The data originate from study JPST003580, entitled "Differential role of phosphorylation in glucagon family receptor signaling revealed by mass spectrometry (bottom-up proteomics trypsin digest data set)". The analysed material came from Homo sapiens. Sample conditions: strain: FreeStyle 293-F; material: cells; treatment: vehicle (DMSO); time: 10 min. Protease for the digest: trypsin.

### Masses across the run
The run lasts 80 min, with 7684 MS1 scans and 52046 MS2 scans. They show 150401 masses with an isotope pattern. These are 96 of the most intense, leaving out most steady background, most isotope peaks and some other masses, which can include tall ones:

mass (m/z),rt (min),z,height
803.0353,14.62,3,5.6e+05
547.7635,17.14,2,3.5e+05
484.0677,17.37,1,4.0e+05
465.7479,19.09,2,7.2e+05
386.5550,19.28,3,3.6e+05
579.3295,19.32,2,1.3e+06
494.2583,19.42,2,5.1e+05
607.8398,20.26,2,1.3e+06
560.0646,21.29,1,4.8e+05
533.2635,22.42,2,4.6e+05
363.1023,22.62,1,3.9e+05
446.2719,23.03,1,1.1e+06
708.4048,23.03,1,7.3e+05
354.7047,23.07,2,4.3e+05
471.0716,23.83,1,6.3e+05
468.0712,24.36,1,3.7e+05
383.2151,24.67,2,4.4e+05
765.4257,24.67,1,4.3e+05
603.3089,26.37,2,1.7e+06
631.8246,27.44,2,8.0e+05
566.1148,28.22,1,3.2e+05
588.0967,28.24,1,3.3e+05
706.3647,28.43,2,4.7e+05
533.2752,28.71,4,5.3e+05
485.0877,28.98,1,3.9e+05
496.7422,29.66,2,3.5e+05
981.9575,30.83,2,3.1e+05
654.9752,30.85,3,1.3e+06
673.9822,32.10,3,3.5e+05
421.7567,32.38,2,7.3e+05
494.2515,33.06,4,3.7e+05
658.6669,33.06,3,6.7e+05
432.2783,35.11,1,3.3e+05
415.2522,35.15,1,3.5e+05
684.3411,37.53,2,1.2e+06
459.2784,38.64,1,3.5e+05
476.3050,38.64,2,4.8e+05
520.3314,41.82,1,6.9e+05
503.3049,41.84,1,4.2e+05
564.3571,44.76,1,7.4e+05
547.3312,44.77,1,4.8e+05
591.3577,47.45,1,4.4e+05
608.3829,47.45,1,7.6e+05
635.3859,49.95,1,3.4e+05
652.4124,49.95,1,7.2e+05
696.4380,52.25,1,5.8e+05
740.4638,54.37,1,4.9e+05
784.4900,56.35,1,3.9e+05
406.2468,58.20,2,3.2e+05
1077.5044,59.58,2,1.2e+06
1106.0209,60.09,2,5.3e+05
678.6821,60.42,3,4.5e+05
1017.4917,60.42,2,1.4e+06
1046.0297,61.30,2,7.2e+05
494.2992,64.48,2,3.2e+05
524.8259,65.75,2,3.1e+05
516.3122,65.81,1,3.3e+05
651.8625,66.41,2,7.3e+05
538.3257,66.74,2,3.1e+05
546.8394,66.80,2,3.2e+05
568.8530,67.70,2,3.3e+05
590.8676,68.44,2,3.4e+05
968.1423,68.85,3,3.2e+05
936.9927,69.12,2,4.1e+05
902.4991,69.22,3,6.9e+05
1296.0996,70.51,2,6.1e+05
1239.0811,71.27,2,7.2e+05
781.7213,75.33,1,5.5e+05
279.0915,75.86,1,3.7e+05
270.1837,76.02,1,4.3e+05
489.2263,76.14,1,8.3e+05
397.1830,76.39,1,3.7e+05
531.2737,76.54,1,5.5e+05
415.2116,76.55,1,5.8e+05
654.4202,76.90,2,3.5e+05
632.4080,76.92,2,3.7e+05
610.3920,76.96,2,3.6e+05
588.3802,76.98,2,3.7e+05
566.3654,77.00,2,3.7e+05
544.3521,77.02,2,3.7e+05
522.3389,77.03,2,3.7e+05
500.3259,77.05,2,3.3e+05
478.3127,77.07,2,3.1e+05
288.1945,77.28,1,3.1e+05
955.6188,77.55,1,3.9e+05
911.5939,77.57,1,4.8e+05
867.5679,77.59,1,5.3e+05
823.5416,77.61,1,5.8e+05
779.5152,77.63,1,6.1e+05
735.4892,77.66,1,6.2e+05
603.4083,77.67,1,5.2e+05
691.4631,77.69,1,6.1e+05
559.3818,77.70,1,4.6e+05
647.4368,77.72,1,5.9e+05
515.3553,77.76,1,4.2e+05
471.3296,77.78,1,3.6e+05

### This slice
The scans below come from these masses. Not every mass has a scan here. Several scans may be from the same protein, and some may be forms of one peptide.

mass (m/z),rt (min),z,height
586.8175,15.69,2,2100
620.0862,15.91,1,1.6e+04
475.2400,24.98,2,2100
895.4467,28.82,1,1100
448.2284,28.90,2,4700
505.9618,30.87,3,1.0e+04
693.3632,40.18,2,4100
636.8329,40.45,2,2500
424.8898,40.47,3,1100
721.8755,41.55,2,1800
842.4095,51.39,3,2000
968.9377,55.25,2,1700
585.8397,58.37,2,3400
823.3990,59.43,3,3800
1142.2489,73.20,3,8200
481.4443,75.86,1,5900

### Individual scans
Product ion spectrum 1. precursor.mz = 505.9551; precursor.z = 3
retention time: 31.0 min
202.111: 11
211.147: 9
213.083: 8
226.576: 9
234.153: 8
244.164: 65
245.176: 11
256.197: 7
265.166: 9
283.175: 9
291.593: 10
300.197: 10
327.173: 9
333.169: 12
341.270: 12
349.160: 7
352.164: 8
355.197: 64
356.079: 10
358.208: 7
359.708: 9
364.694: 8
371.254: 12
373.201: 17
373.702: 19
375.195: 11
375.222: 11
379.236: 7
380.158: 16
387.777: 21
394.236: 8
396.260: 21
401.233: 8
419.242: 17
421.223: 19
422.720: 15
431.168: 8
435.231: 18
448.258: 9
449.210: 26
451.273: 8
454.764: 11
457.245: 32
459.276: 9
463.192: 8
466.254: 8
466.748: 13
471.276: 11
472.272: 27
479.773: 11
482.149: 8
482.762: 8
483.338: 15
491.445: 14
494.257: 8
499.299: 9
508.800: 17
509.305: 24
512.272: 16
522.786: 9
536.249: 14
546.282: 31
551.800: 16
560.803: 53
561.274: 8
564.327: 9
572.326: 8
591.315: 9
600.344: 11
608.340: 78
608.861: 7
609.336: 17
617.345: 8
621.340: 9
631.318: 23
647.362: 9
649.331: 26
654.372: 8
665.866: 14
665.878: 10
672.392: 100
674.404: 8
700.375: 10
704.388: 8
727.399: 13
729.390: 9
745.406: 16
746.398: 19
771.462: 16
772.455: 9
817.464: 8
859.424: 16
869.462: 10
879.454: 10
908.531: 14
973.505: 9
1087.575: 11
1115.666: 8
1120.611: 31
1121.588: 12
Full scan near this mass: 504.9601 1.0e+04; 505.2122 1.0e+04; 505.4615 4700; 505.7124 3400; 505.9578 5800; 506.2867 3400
Assignment: [Carbamidomethyl]-KPLPDHVSIVEPK (good, 85%)
Identified fragments:
| m/z | ion |
|---|---|
| 244.164 | y2 |
| 373.201 | y3 |
| 472.272 | y4 |
| 672.392 | y6 |
| 771.462 | y7 |
| 908.531 | y8 |
| 454.764 | y8²⁺ |
| 512.272 | y9²⁺ |
| 1120.611 | y10 |
| 560.803 | y10²⁺ |
| 617.345 | y11²⁺ |
| 665.866 | y12²⁺ |
| 283.175 | b2 |
| 396.260 | b3 |
| 608.340 | b5 |
| 745.406 | b6 |
| 466.254 | b8²⁺ |
| 522.786 | b9²⁺ |
| 572.326 | b10²⁺ |
| 355.197 | y3-H2O |
| 654.372 | y6-H2O |
| 551.800 | y10-H2O²⁺ |
| 265.166 | b2-H2O |
| 379.236 | b3-NH3 |
| 591.315 | b5-NH3 |
| 727.399 | b6-H2O |
| 364.694 | b6-NH3²⁺ |
| 457.245 | b8-H2O²⁺ |
| 352.164 | int(DHV) |
| 536.249 | int(PDHVS) |
| 649.331 | int(PDHVSI) |

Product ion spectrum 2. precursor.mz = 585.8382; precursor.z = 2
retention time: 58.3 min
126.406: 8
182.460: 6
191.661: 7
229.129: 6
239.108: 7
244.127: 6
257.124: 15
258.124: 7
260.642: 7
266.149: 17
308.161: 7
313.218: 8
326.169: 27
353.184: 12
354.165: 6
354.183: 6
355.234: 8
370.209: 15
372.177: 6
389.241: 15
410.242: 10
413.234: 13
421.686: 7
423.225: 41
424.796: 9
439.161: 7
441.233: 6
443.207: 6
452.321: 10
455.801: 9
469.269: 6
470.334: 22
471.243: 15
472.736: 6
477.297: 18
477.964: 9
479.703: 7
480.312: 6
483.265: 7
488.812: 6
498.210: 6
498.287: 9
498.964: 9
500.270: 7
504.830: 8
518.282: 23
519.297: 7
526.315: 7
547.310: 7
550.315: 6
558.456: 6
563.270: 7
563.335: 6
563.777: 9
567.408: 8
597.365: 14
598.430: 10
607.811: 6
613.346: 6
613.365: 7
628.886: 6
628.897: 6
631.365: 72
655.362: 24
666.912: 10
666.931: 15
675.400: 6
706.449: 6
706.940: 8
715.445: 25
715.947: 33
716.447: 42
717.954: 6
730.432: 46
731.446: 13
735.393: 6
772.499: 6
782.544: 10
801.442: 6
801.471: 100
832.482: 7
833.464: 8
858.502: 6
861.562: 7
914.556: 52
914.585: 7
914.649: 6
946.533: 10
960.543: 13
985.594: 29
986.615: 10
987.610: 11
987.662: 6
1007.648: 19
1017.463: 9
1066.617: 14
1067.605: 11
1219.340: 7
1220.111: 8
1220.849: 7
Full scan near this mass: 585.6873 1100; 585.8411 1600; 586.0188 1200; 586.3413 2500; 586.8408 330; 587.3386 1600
Assignment: NAAIAVLEELK (firm, 99%)
Identified fragments:
| m/z | ion |
|---|---|
| 389.241 | y3 |
| 518.282 | y4 |
| 631.365 | y5 |
| 730.432 | y6 |
| 801.471 | y7 |
| 914.556 | y8 |
| 985.594 | y9 |
| 257.124 | b3 |
| 370.209 | b4 |
| 500.270 | y4-H2O |
| 353.184 | b4-NH3 |
| 229.129 | a3 |
| 354.165 | int(LEE-H2O) |
| 355.234 | int(AIAV) |
| 372.177 | int(LEE) |
| 471.243 | int(VLEE) |

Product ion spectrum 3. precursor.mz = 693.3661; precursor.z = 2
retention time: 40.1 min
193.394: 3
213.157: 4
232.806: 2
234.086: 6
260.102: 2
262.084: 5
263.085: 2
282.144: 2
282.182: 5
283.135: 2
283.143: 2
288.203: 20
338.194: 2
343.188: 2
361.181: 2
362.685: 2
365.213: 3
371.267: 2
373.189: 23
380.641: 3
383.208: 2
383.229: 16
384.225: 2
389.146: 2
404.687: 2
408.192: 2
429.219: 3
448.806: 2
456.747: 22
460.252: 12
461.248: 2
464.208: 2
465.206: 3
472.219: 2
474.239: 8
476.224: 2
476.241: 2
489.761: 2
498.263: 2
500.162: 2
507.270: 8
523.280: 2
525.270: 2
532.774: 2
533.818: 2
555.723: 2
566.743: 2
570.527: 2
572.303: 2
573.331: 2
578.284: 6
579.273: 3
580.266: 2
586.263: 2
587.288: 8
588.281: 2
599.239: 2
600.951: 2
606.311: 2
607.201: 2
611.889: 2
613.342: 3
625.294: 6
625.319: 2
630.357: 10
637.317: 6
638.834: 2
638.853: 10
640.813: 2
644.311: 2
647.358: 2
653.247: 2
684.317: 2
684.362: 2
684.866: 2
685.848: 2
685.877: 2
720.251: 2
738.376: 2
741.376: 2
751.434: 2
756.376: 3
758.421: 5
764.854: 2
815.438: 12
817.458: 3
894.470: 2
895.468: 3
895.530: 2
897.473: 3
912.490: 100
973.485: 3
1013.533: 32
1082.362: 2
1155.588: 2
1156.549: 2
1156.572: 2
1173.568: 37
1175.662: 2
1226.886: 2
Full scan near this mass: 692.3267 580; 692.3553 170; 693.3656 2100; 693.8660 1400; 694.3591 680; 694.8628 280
Assignment: IVC[Carbamidomethyl]TPGQGLGDLR (firm, 99%)
Identified fragments:
| m/z | ion |
|---|---|
| 288.203 | y2 |
| 460.252 | y4 |
| 573.331 | y5 |
| 630.357 | y6 |
| 758.421 | y7 |
| 815.438 | y8 |
| 912.490 | y9 |
| 456.747 | y9²⁺ |
| 1013.533 | y10 |
| 507.270 | y10²⁺ |
| 1173.568 | y11 |
| 587.288 | y11²⁺ |
| 213.157 | b2 |
| 373.189 | b3 |
| 474.239 | b4 |
| 756.376 | b7 |
| 894.470 | y9-H2O |
| 895.468 | y9-NH3 |
| 498.263 | y10-H2O²⁺ |
| 1156.549 | y11-NH3 |
| 578.284 | y11-H2O²⁺ |
| 684.362 | prec-H2O²⁺ |
| 262.084 | int(C[Carbamidomethyl]T) |
| 684.866 | prec-H2O²⁺ iso1 |

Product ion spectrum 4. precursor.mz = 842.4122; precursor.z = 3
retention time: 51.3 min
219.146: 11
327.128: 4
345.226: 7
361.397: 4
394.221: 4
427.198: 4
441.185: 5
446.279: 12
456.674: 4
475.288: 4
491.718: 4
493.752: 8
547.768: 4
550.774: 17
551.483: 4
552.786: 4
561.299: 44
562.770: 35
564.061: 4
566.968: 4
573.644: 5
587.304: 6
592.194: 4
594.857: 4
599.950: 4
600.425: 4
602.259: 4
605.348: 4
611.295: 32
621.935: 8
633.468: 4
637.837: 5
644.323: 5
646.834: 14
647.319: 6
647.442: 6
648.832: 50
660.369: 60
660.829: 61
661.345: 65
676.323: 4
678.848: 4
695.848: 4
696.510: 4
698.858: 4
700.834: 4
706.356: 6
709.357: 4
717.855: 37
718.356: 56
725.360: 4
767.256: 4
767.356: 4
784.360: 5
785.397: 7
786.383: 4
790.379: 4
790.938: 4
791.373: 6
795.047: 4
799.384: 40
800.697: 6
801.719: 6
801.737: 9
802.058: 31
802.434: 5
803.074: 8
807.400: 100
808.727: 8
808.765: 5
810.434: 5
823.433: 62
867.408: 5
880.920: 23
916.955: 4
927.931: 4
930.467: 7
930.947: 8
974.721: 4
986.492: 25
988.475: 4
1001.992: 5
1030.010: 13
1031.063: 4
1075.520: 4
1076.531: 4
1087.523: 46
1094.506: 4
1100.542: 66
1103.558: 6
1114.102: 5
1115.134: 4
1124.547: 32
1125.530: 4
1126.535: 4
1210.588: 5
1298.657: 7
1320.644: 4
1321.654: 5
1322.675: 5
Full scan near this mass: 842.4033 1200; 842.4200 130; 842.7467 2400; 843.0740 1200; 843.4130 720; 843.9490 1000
Assignment: [Carbamidomethyl]-FVDGLMIHSGDPVNYYVDTAVR (speculative, 35%)
Identified fragments:
| m/z | ion |
|---|---|
| 345.226 | y3 |
| 446.279 | y4 |
| 561.299 | y5 |
| 660.369 | y6 |
| 823.433 | y7 |
| 986.492 | y8 |
| 493.752 | y8²⁺ |
| 1100.542 | y9 |
| 550.774 | y9²⁺ |
| 648.832 | y11²⁺ |
| 706.356 | y12²⁺ |
| 1126.535 | b20²⁺ |

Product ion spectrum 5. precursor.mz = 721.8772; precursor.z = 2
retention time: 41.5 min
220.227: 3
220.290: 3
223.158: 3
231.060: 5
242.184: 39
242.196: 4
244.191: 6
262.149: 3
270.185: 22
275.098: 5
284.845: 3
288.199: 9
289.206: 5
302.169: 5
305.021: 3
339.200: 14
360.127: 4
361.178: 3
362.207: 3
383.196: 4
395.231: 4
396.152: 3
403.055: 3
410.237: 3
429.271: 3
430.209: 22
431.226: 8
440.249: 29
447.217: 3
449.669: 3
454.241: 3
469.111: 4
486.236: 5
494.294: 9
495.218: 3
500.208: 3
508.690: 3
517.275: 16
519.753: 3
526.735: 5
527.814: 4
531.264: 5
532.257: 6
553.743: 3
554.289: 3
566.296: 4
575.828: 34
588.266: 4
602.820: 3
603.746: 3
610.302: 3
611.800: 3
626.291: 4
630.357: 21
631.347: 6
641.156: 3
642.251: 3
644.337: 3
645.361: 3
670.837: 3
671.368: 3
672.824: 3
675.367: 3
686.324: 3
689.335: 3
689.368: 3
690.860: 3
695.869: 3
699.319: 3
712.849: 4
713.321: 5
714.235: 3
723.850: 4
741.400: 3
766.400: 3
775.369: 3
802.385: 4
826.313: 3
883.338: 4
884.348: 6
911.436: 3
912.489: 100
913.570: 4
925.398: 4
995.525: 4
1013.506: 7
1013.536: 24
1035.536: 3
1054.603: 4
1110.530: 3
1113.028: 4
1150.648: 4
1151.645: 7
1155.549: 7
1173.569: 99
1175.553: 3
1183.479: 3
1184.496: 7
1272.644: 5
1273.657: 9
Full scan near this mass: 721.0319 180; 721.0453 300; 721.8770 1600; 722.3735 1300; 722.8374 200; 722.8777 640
Against scan 3, the neutral mass is about 57.02 Da heavier. The peaks in common include that scan's y2, y6, y9, y10 and y11. Moved by the same mass: scan 3's b2 to 270.185, b3 to 430.209, b4 to 531.264.
Assignment: [Carbamidomethyl]-IVC[Carbamidomethyl]TPGQGLGDLR (good, 85%)
Identified fragments:
| m/z | ion |
|---|---|
| 288.199 | y2 |
| 630.357 | y6 |
| 912.489 | y9 |
| 1013.536 | y10 |
| 1173.569 | y11 |
| 1272.644 | y12 |
| 270.185 | b2 |
| 430.209 | b3 |
| 531.264 | b4 |
| 1155.549 | b11 |
| 741.400 | y7-NH3 |
| 995.525 | y10-H2O |
| 610.302 | b5-H2O |
| 242.184 | a2 |

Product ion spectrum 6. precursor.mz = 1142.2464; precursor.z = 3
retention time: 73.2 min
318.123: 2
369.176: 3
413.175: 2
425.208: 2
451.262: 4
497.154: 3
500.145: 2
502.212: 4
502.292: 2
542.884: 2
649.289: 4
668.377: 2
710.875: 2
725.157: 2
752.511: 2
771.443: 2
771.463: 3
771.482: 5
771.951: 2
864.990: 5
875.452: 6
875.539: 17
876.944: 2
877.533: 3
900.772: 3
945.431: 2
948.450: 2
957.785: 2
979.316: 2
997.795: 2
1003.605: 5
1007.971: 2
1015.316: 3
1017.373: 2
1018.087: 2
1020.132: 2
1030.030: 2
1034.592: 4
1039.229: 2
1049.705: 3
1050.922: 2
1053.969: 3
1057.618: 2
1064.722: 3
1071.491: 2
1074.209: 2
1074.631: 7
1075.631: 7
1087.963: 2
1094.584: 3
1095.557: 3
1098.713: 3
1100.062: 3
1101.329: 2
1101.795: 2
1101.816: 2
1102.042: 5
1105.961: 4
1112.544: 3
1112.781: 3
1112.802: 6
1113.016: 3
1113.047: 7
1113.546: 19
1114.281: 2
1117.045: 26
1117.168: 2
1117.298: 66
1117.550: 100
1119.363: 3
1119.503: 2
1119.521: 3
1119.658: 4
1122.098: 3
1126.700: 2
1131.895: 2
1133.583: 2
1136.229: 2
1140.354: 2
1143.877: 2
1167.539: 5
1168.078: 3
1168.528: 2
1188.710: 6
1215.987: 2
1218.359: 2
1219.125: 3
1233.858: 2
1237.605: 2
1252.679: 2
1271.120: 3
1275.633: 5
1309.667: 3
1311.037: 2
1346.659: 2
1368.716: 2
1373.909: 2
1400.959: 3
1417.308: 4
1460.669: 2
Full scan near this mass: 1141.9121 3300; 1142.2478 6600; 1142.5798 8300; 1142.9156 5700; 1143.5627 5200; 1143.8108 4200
Assignment: EEGVSFLINTFEGGGC[Carbamidomethyl]GQ[Deamidated]PSGILAQPTLLYLR (tentative, 55%)
Identified fragments:
| m/z | ion |
|---|---|
| 451.262 | y3 |
| 875.539 | y7 |
| 1003.605 | y8 |
| 502.292 | y8²⁺ |
| 1074.631 | y9 |
| 771.463 | y14²⁺ |
| 1030.030 | y20²⁺ |
| 1168.078 | y22²⁺ |
| 1275.633 | y24²⁺ |
| 502.212 | b5 |
| 649.289 | b6 |
| 875.452 | b8 |
| 1237.605 | b11 |
| 1057.618 | y9-NH3 |
| 1136.229 | prec-H2O³⁺ |
| 1075.631 | y9 iso1 |

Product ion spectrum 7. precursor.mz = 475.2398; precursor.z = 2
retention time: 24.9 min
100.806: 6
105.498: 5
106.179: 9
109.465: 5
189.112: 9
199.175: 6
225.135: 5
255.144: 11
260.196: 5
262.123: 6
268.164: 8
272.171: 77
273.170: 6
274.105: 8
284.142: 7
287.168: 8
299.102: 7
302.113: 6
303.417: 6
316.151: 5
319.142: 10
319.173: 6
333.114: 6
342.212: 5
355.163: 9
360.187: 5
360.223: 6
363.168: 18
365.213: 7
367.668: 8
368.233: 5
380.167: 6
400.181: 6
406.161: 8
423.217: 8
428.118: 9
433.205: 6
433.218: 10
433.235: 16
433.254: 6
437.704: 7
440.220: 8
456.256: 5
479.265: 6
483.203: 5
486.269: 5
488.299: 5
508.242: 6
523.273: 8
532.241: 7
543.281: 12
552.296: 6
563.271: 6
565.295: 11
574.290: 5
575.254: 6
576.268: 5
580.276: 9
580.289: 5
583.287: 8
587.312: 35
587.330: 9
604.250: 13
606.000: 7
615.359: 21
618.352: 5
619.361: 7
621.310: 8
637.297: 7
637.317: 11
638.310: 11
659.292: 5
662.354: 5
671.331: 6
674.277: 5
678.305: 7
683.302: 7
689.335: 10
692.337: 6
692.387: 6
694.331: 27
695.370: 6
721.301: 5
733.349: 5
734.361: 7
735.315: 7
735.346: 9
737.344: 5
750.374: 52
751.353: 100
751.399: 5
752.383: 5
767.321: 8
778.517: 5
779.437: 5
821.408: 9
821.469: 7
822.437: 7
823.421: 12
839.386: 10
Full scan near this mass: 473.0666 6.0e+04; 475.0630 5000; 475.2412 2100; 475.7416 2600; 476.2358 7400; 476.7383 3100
Assignment: [Carbamidomethyl]-AAYLSDPR (good, 90%)
Identified fragments:
| m/z | ion |
|---|---|
| 272.171 | y2 |
| 587.312 | y5 |
| 750.374 | y6 |
| 821.408 | y7 |
| 363.168 | b3 |
| 678.305 | b6 |
| 255.144 | y2-NH3 |
| 733.349 | y6-NH3 |
| 316.151 | int(LSD) |

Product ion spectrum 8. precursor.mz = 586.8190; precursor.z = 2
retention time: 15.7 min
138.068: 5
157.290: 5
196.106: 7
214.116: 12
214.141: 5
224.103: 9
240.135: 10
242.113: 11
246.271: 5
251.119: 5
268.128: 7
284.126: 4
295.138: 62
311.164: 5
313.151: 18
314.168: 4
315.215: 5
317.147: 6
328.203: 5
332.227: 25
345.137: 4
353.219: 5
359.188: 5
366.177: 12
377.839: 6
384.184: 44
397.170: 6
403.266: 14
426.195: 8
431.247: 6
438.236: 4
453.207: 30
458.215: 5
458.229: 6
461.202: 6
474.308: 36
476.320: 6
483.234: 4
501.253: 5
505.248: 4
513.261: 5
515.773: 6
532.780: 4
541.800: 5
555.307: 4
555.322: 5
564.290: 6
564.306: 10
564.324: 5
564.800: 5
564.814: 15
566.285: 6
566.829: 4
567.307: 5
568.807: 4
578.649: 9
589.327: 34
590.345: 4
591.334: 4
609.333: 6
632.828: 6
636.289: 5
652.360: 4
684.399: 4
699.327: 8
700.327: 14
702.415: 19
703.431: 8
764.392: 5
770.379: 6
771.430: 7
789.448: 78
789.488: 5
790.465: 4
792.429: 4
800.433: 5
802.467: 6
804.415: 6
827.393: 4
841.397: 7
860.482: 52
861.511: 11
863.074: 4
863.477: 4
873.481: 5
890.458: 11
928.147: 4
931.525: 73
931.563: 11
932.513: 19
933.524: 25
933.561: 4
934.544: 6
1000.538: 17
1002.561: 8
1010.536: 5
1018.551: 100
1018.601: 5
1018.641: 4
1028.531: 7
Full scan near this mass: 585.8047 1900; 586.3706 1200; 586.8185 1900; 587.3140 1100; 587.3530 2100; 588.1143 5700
Assignment: QAAEALDAAK[Carbamidomethyl]K (speculative, 25%)
Identified fragments:
| m/z | ion |
|---|---|
| 332.227 | y2 |
| 403.266 | y3 |
| 474.308 | y4 |
| 589.327 | y5 |
| 702.415 | y6 |
| 699.327 | b7 |
| 770.379 | b8 |
| 841.397 | b9 |
| 684.399 | y6-H2O |
| 453.207 | b5-H2O |
| 566.285 | b6-H2O |
| 505.248 | b10-NH3²⁺ |

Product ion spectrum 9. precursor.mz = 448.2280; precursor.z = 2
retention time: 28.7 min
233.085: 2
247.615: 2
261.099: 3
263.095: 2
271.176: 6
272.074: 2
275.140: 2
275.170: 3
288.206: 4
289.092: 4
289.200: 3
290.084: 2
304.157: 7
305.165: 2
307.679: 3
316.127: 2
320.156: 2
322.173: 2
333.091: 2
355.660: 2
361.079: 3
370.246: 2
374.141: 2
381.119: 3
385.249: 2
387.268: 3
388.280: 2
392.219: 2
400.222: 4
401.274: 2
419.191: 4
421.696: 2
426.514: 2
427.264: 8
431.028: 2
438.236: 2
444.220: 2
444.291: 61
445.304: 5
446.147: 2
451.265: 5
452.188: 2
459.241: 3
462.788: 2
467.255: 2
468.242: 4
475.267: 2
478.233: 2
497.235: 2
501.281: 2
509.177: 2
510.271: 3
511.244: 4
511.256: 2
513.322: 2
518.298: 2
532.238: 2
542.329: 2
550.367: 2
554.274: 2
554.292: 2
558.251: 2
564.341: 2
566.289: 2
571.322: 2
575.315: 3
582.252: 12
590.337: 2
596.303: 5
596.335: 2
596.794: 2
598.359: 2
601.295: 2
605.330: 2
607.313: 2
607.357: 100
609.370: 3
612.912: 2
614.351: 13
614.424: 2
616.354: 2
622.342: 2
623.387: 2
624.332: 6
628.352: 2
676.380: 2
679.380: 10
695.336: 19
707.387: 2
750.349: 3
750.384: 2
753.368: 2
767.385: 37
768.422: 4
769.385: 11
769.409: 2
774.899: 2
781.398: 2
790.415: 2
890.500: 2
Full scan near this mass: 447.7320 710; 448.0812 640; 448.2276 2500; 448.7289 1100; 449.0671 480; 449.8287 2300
Assignment: [Carbamidomethyl]-AC[Carbamidomethyl]YGVLR (good, 90%)
Identified fragments:
| m/z | ion |
|---|---|
| 288.206 | y2 |
| 387.268 | y3 |
| 444.291 | y4 |
| 607.357 | y5 |
| 767.385 | y6 |
| 289.092 | b2 |
| 509.177 | b4 |
| 271.176 | y2-NH3 |
| 370.246 | y3-NH3 |
| 427.264 | y4-NH3 |
| 590.337 | y5-NH3 |
| 750.349 | y6-NH3 |
| 261.099 | a2 |
| 320.156 | int(YGV) |
| 381.119 | int(C[Carbamidomethyl]YG) |

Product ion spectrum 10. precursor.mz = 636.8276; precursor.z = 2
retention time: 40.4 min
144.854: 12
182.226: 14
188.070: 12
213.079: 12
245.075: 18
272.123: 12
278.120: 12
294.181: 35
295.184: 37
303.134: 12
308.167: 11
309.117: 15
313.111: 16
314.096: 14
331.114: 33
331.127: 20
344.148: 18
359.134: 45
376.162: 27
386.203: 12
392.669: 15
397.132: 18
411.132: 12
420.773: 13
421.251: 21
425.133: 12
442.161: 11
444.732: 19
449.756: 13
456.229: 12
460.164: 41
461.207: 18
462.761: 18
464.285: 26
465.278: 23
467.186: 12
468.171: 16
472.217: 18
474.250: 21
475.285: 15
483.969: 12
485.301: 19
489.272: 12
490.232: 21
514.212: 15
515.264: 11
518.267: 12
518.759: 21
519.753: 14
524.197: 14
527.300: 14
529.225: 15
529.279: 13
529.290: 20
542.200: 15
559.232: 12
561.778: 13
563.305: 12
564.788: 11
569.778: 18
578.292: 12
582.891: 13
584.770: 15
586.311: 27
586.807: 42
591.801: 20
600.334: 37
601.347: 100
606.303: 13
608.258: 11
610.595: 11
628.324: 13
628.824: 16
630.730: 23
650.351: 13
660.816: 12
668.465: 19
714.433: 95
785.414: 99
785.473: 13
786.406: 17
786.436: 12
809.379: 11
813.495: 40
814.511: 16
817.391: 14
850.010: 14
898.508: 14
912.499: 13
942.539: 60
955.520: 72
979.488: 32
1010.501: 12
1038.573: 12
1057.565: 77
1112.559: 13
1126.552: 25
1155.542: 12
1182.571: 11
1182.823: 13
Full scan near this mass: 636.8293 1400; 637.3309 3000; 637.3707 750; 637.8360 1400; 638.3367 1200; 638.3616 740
Assignment: TNDEVIHGIFK (firm, 99%)
Identified fragments:
| m/z | ion |
|---|---|
| 294.181 | y2 |
| 464.285 | y4 |
| 601.347 | y5 |
| 714.433 | y6 |
| 813.495 | y7 |
| 942.539 | y8 |
| 1057.565 | y9 |
| 529.290 | y9²⁺ |
| 586.311 | y10²⁺ |
| 331.127 | b3 |
| 460.164 | b4 |
| 559.232 | b5 |
| 809.379 | b7 |
| 979.488 | b9 |
| 1126.552 | b10 |
| 462.761 | y8-H2O²⁺ |
| 313.111 | b3-H2O |
| 314.096 | b3-NH3 |
| 442.161 | b4-H2O |
| 542.200 | b5-NH3 |
| 303.134 | a3 |
| 628.324 | prec-NH3²⁺ |
| 344.148 | int(DEV) |
| 628.824 | prec-NH3²⁺ iso1 |

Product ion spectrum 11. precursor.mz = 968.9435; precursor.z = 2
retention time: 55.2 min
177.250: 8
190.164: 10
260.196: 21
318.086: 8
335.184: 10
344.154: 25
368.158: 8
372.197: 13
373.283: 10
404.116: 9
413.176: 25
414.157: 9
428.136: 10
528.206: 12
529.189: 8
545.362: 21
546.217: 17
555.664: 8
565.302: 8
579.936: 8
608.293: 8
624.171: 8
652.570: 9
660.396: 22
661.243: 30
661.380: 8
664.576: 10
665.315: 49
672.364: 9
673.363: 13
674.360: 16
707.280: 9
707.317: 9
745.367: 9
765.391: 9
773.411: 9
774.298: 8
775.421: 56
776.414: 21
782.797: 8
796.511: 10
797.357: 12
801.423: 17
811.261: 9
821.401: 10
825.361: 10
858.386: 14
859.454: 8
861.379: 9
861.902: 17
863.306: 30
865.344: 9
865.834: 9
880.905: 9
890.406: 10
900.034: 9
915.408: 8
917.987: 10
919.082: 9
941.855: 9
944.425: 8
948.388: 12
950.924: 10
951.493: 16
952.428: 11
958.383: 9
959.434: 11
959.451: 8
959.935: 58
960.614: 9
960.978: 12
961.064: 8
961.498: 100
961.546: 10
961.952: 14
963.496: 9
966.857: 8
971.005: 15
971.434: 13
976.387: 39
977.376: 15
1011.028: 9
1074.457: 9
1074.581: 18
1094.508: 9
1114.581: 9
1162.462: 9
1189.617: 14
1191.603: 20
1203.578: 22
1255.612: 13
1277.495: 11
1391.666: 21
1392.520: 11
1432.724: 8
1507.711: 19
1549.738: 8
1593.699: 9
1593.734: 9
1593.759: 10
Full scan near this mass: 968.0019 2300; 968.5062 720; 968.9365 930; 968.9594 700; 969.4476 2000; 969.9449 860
Assignment: GTGQSDDSDIWDDTALIK (firm, 99%)
Identified fragments:
| m/z | ion |
|---|---|
| 260.196 | y2 |
| 373.283 | y3 |
| 545.362 | y5 |
| 660.396 | y6 |
| 775.421 | y7 |
| 961.498 | y8 |
| 1074.581 | y9 |
| 1189.617 | y10 |
| 1391.666 | y12 |
| 1593.734 | y14 |
| 797.357 | y14²⁺ |
| 344.154 | b4 |
| 546.217 | b6 |
| 661.243 | b7 |
| 863.306 | b9 |
| 976.387 | b10 |
| 1162.462 | b11 |
| 1277.495 | b12 |
| 1392.520 | b13 |
| 880.905 | y16-H2O²⁺ |
| 413.176 | b5-H2O |
| 414.157 | b5-NH3 |
| 528.206 | b6-H2O |
| 529.189 | b6-NH3 |
| 958.383 | b10-H2O |
| 948.388 | a10 |
| 959.935 | prec-H2O²⁺ |

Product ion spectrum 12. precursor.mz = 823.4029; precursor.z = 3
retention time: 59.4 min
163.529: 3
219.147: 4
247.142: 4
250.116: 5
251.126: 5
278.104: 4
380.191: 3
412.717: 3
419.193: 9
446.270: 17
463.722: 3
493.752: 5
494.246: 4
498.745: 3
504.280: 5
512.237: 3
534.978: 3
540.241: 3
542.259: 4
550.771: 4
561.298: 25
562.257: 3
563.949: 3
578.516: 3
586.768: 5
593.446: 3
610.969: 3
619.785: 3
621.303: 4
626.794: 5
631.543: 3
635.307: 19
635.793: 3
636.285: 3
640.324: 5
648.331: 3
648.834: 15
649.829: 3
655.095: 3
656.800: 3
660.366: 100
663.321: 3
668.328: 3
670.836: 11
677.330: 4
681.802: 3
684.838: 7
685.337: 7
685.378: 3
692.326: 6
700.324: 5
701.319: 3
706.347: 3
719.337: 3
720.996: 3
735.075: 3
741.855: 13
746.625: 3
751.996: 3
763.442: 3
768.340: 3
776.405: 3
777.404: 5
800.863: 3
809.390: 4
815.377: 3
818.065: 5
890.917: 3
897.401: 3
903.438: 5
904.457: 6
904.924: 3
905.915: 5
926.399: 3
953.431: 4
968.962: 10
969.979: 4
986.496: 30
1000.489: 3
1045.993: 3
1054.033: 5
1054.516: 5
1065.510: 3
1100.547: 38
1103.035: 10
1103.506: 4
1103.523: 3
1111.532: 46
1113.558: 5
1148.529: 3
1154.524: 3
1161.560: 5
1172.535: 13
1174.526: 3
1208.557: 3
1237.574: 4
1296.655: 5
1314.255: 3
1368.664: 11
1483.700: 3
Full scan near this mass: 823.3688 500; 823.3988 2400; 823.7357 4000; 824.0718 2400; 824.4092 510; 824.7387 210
Assignment: FVDGLMIHSGDPVNYYVDTAVR (firm, 99%)
Identified fragments:
| m/z | ion |
|---|---|
| 446.270 | y4 |
| 561.298 | y5 |
| 660.366 | y6 |
| 986.496 | y8 |
| 493.752 | y8²⁺ |
| 1100.547 | y9 |
| 550.771 | y9²⁺ |
| 1296.655 | y11 |
| 648.834 | y11²⁺ |
| 706.347 | y12²⁺ |
| 903.438 | y16²⁺ |
| 968.962 | y17²⁺ |
| 1054.033 | y19²⁺ |
| 1111.532 | y20²⁺ |
| 247.142 | b2 |
| 419.193 | b4 |
| 663.321 | b6 |
| 776.405 | b7 |
| 1000.489 | b9 |
| 1172.535 | b11 |
| 586.768 | b11²⁺ |
| 635.307 | b12²⁺ |
| 1368.664 | b13 |
| 684.838 | b13²⁺ |
| 741.855 | b14²⁺ |
| 904.924 | b16²⁺ |
| 542.259 | y9-NH3²⁺ |
| 640.324 | y11-NH3²⁺ |
| 1103.035 | y20-NH3²⁺ |
| 1154.524 | b11-H2O |
| 219.147 | a2 |
| 685.337 | b13²⁺ iso1 |

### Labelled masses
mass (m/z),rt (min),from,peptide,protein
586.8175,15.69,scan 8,QAAEALDAAK[Carbamidomethyl]K (only a guess),"ALPI, if the peptide is right"
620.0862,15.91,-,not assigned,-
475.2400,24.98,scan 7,[Carbamidomethyl]-AAYLSDPR,PRKDC
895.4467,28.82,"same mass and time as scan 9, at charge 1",[Carbamidomethyl]-AC[Carbamidomethyl]YGVLR,RPS3
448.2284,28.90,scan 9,[Carbamidomethyl]-AC[Carbamidomethyl]YGVLR,RPS3
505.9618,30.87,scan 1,[Carbamidomethyl]-KPLPDHVSIVEPK,RPS3
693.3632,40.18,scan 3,IVC[Carbamidomethyl]TPGQGLGDLR,TNPO3
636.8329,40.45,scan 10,TNDEVIHGIFK,TNPO3
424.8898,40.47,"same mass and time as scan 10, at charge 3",TNDEVIHGIFK,TNPO3
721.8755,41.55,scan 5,[Carbamidomethyl]-IVC[Carbamidomethyl]TPGQGLGDLR,TNPO3
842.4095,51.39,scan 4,[Carbamidomethyl]-FVDGLMIHSGDPVNYYVDTAVR (only a guess),"RPS3, if the peptide is right"
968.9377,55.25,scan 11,GTGQSDDSDIWDDTALIK,SMN1
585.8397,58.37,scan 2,NAAIAVLEELK,STAU1
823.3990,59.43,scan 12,FVDGLMIHSGDPVNYYVDTAVR,RPS3
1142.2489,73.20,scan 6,EEGVSFLINTFEGGGC[Carbamidomethyl]GQ[Deamidated]PSGILAQPTLLYLR (uncertain),"PRKDC, if the peptide is right"
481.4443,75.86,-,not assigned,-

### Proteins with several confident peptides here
- Scans 1, 9 and 12: 3 peptides of Small ribosomal subunit protein uS3 (RPS3, P23396). These scans cover residues 118-124, 152-173 and 202-214 of its 243 residues. Scan 4 may belong here too.
- Scans 3, 5 and 10: 2 peptides of Transportin-3 (TNPO3, Q9Y5L0). These scans cover residues 310-322 and 356-366 of its 923 residues.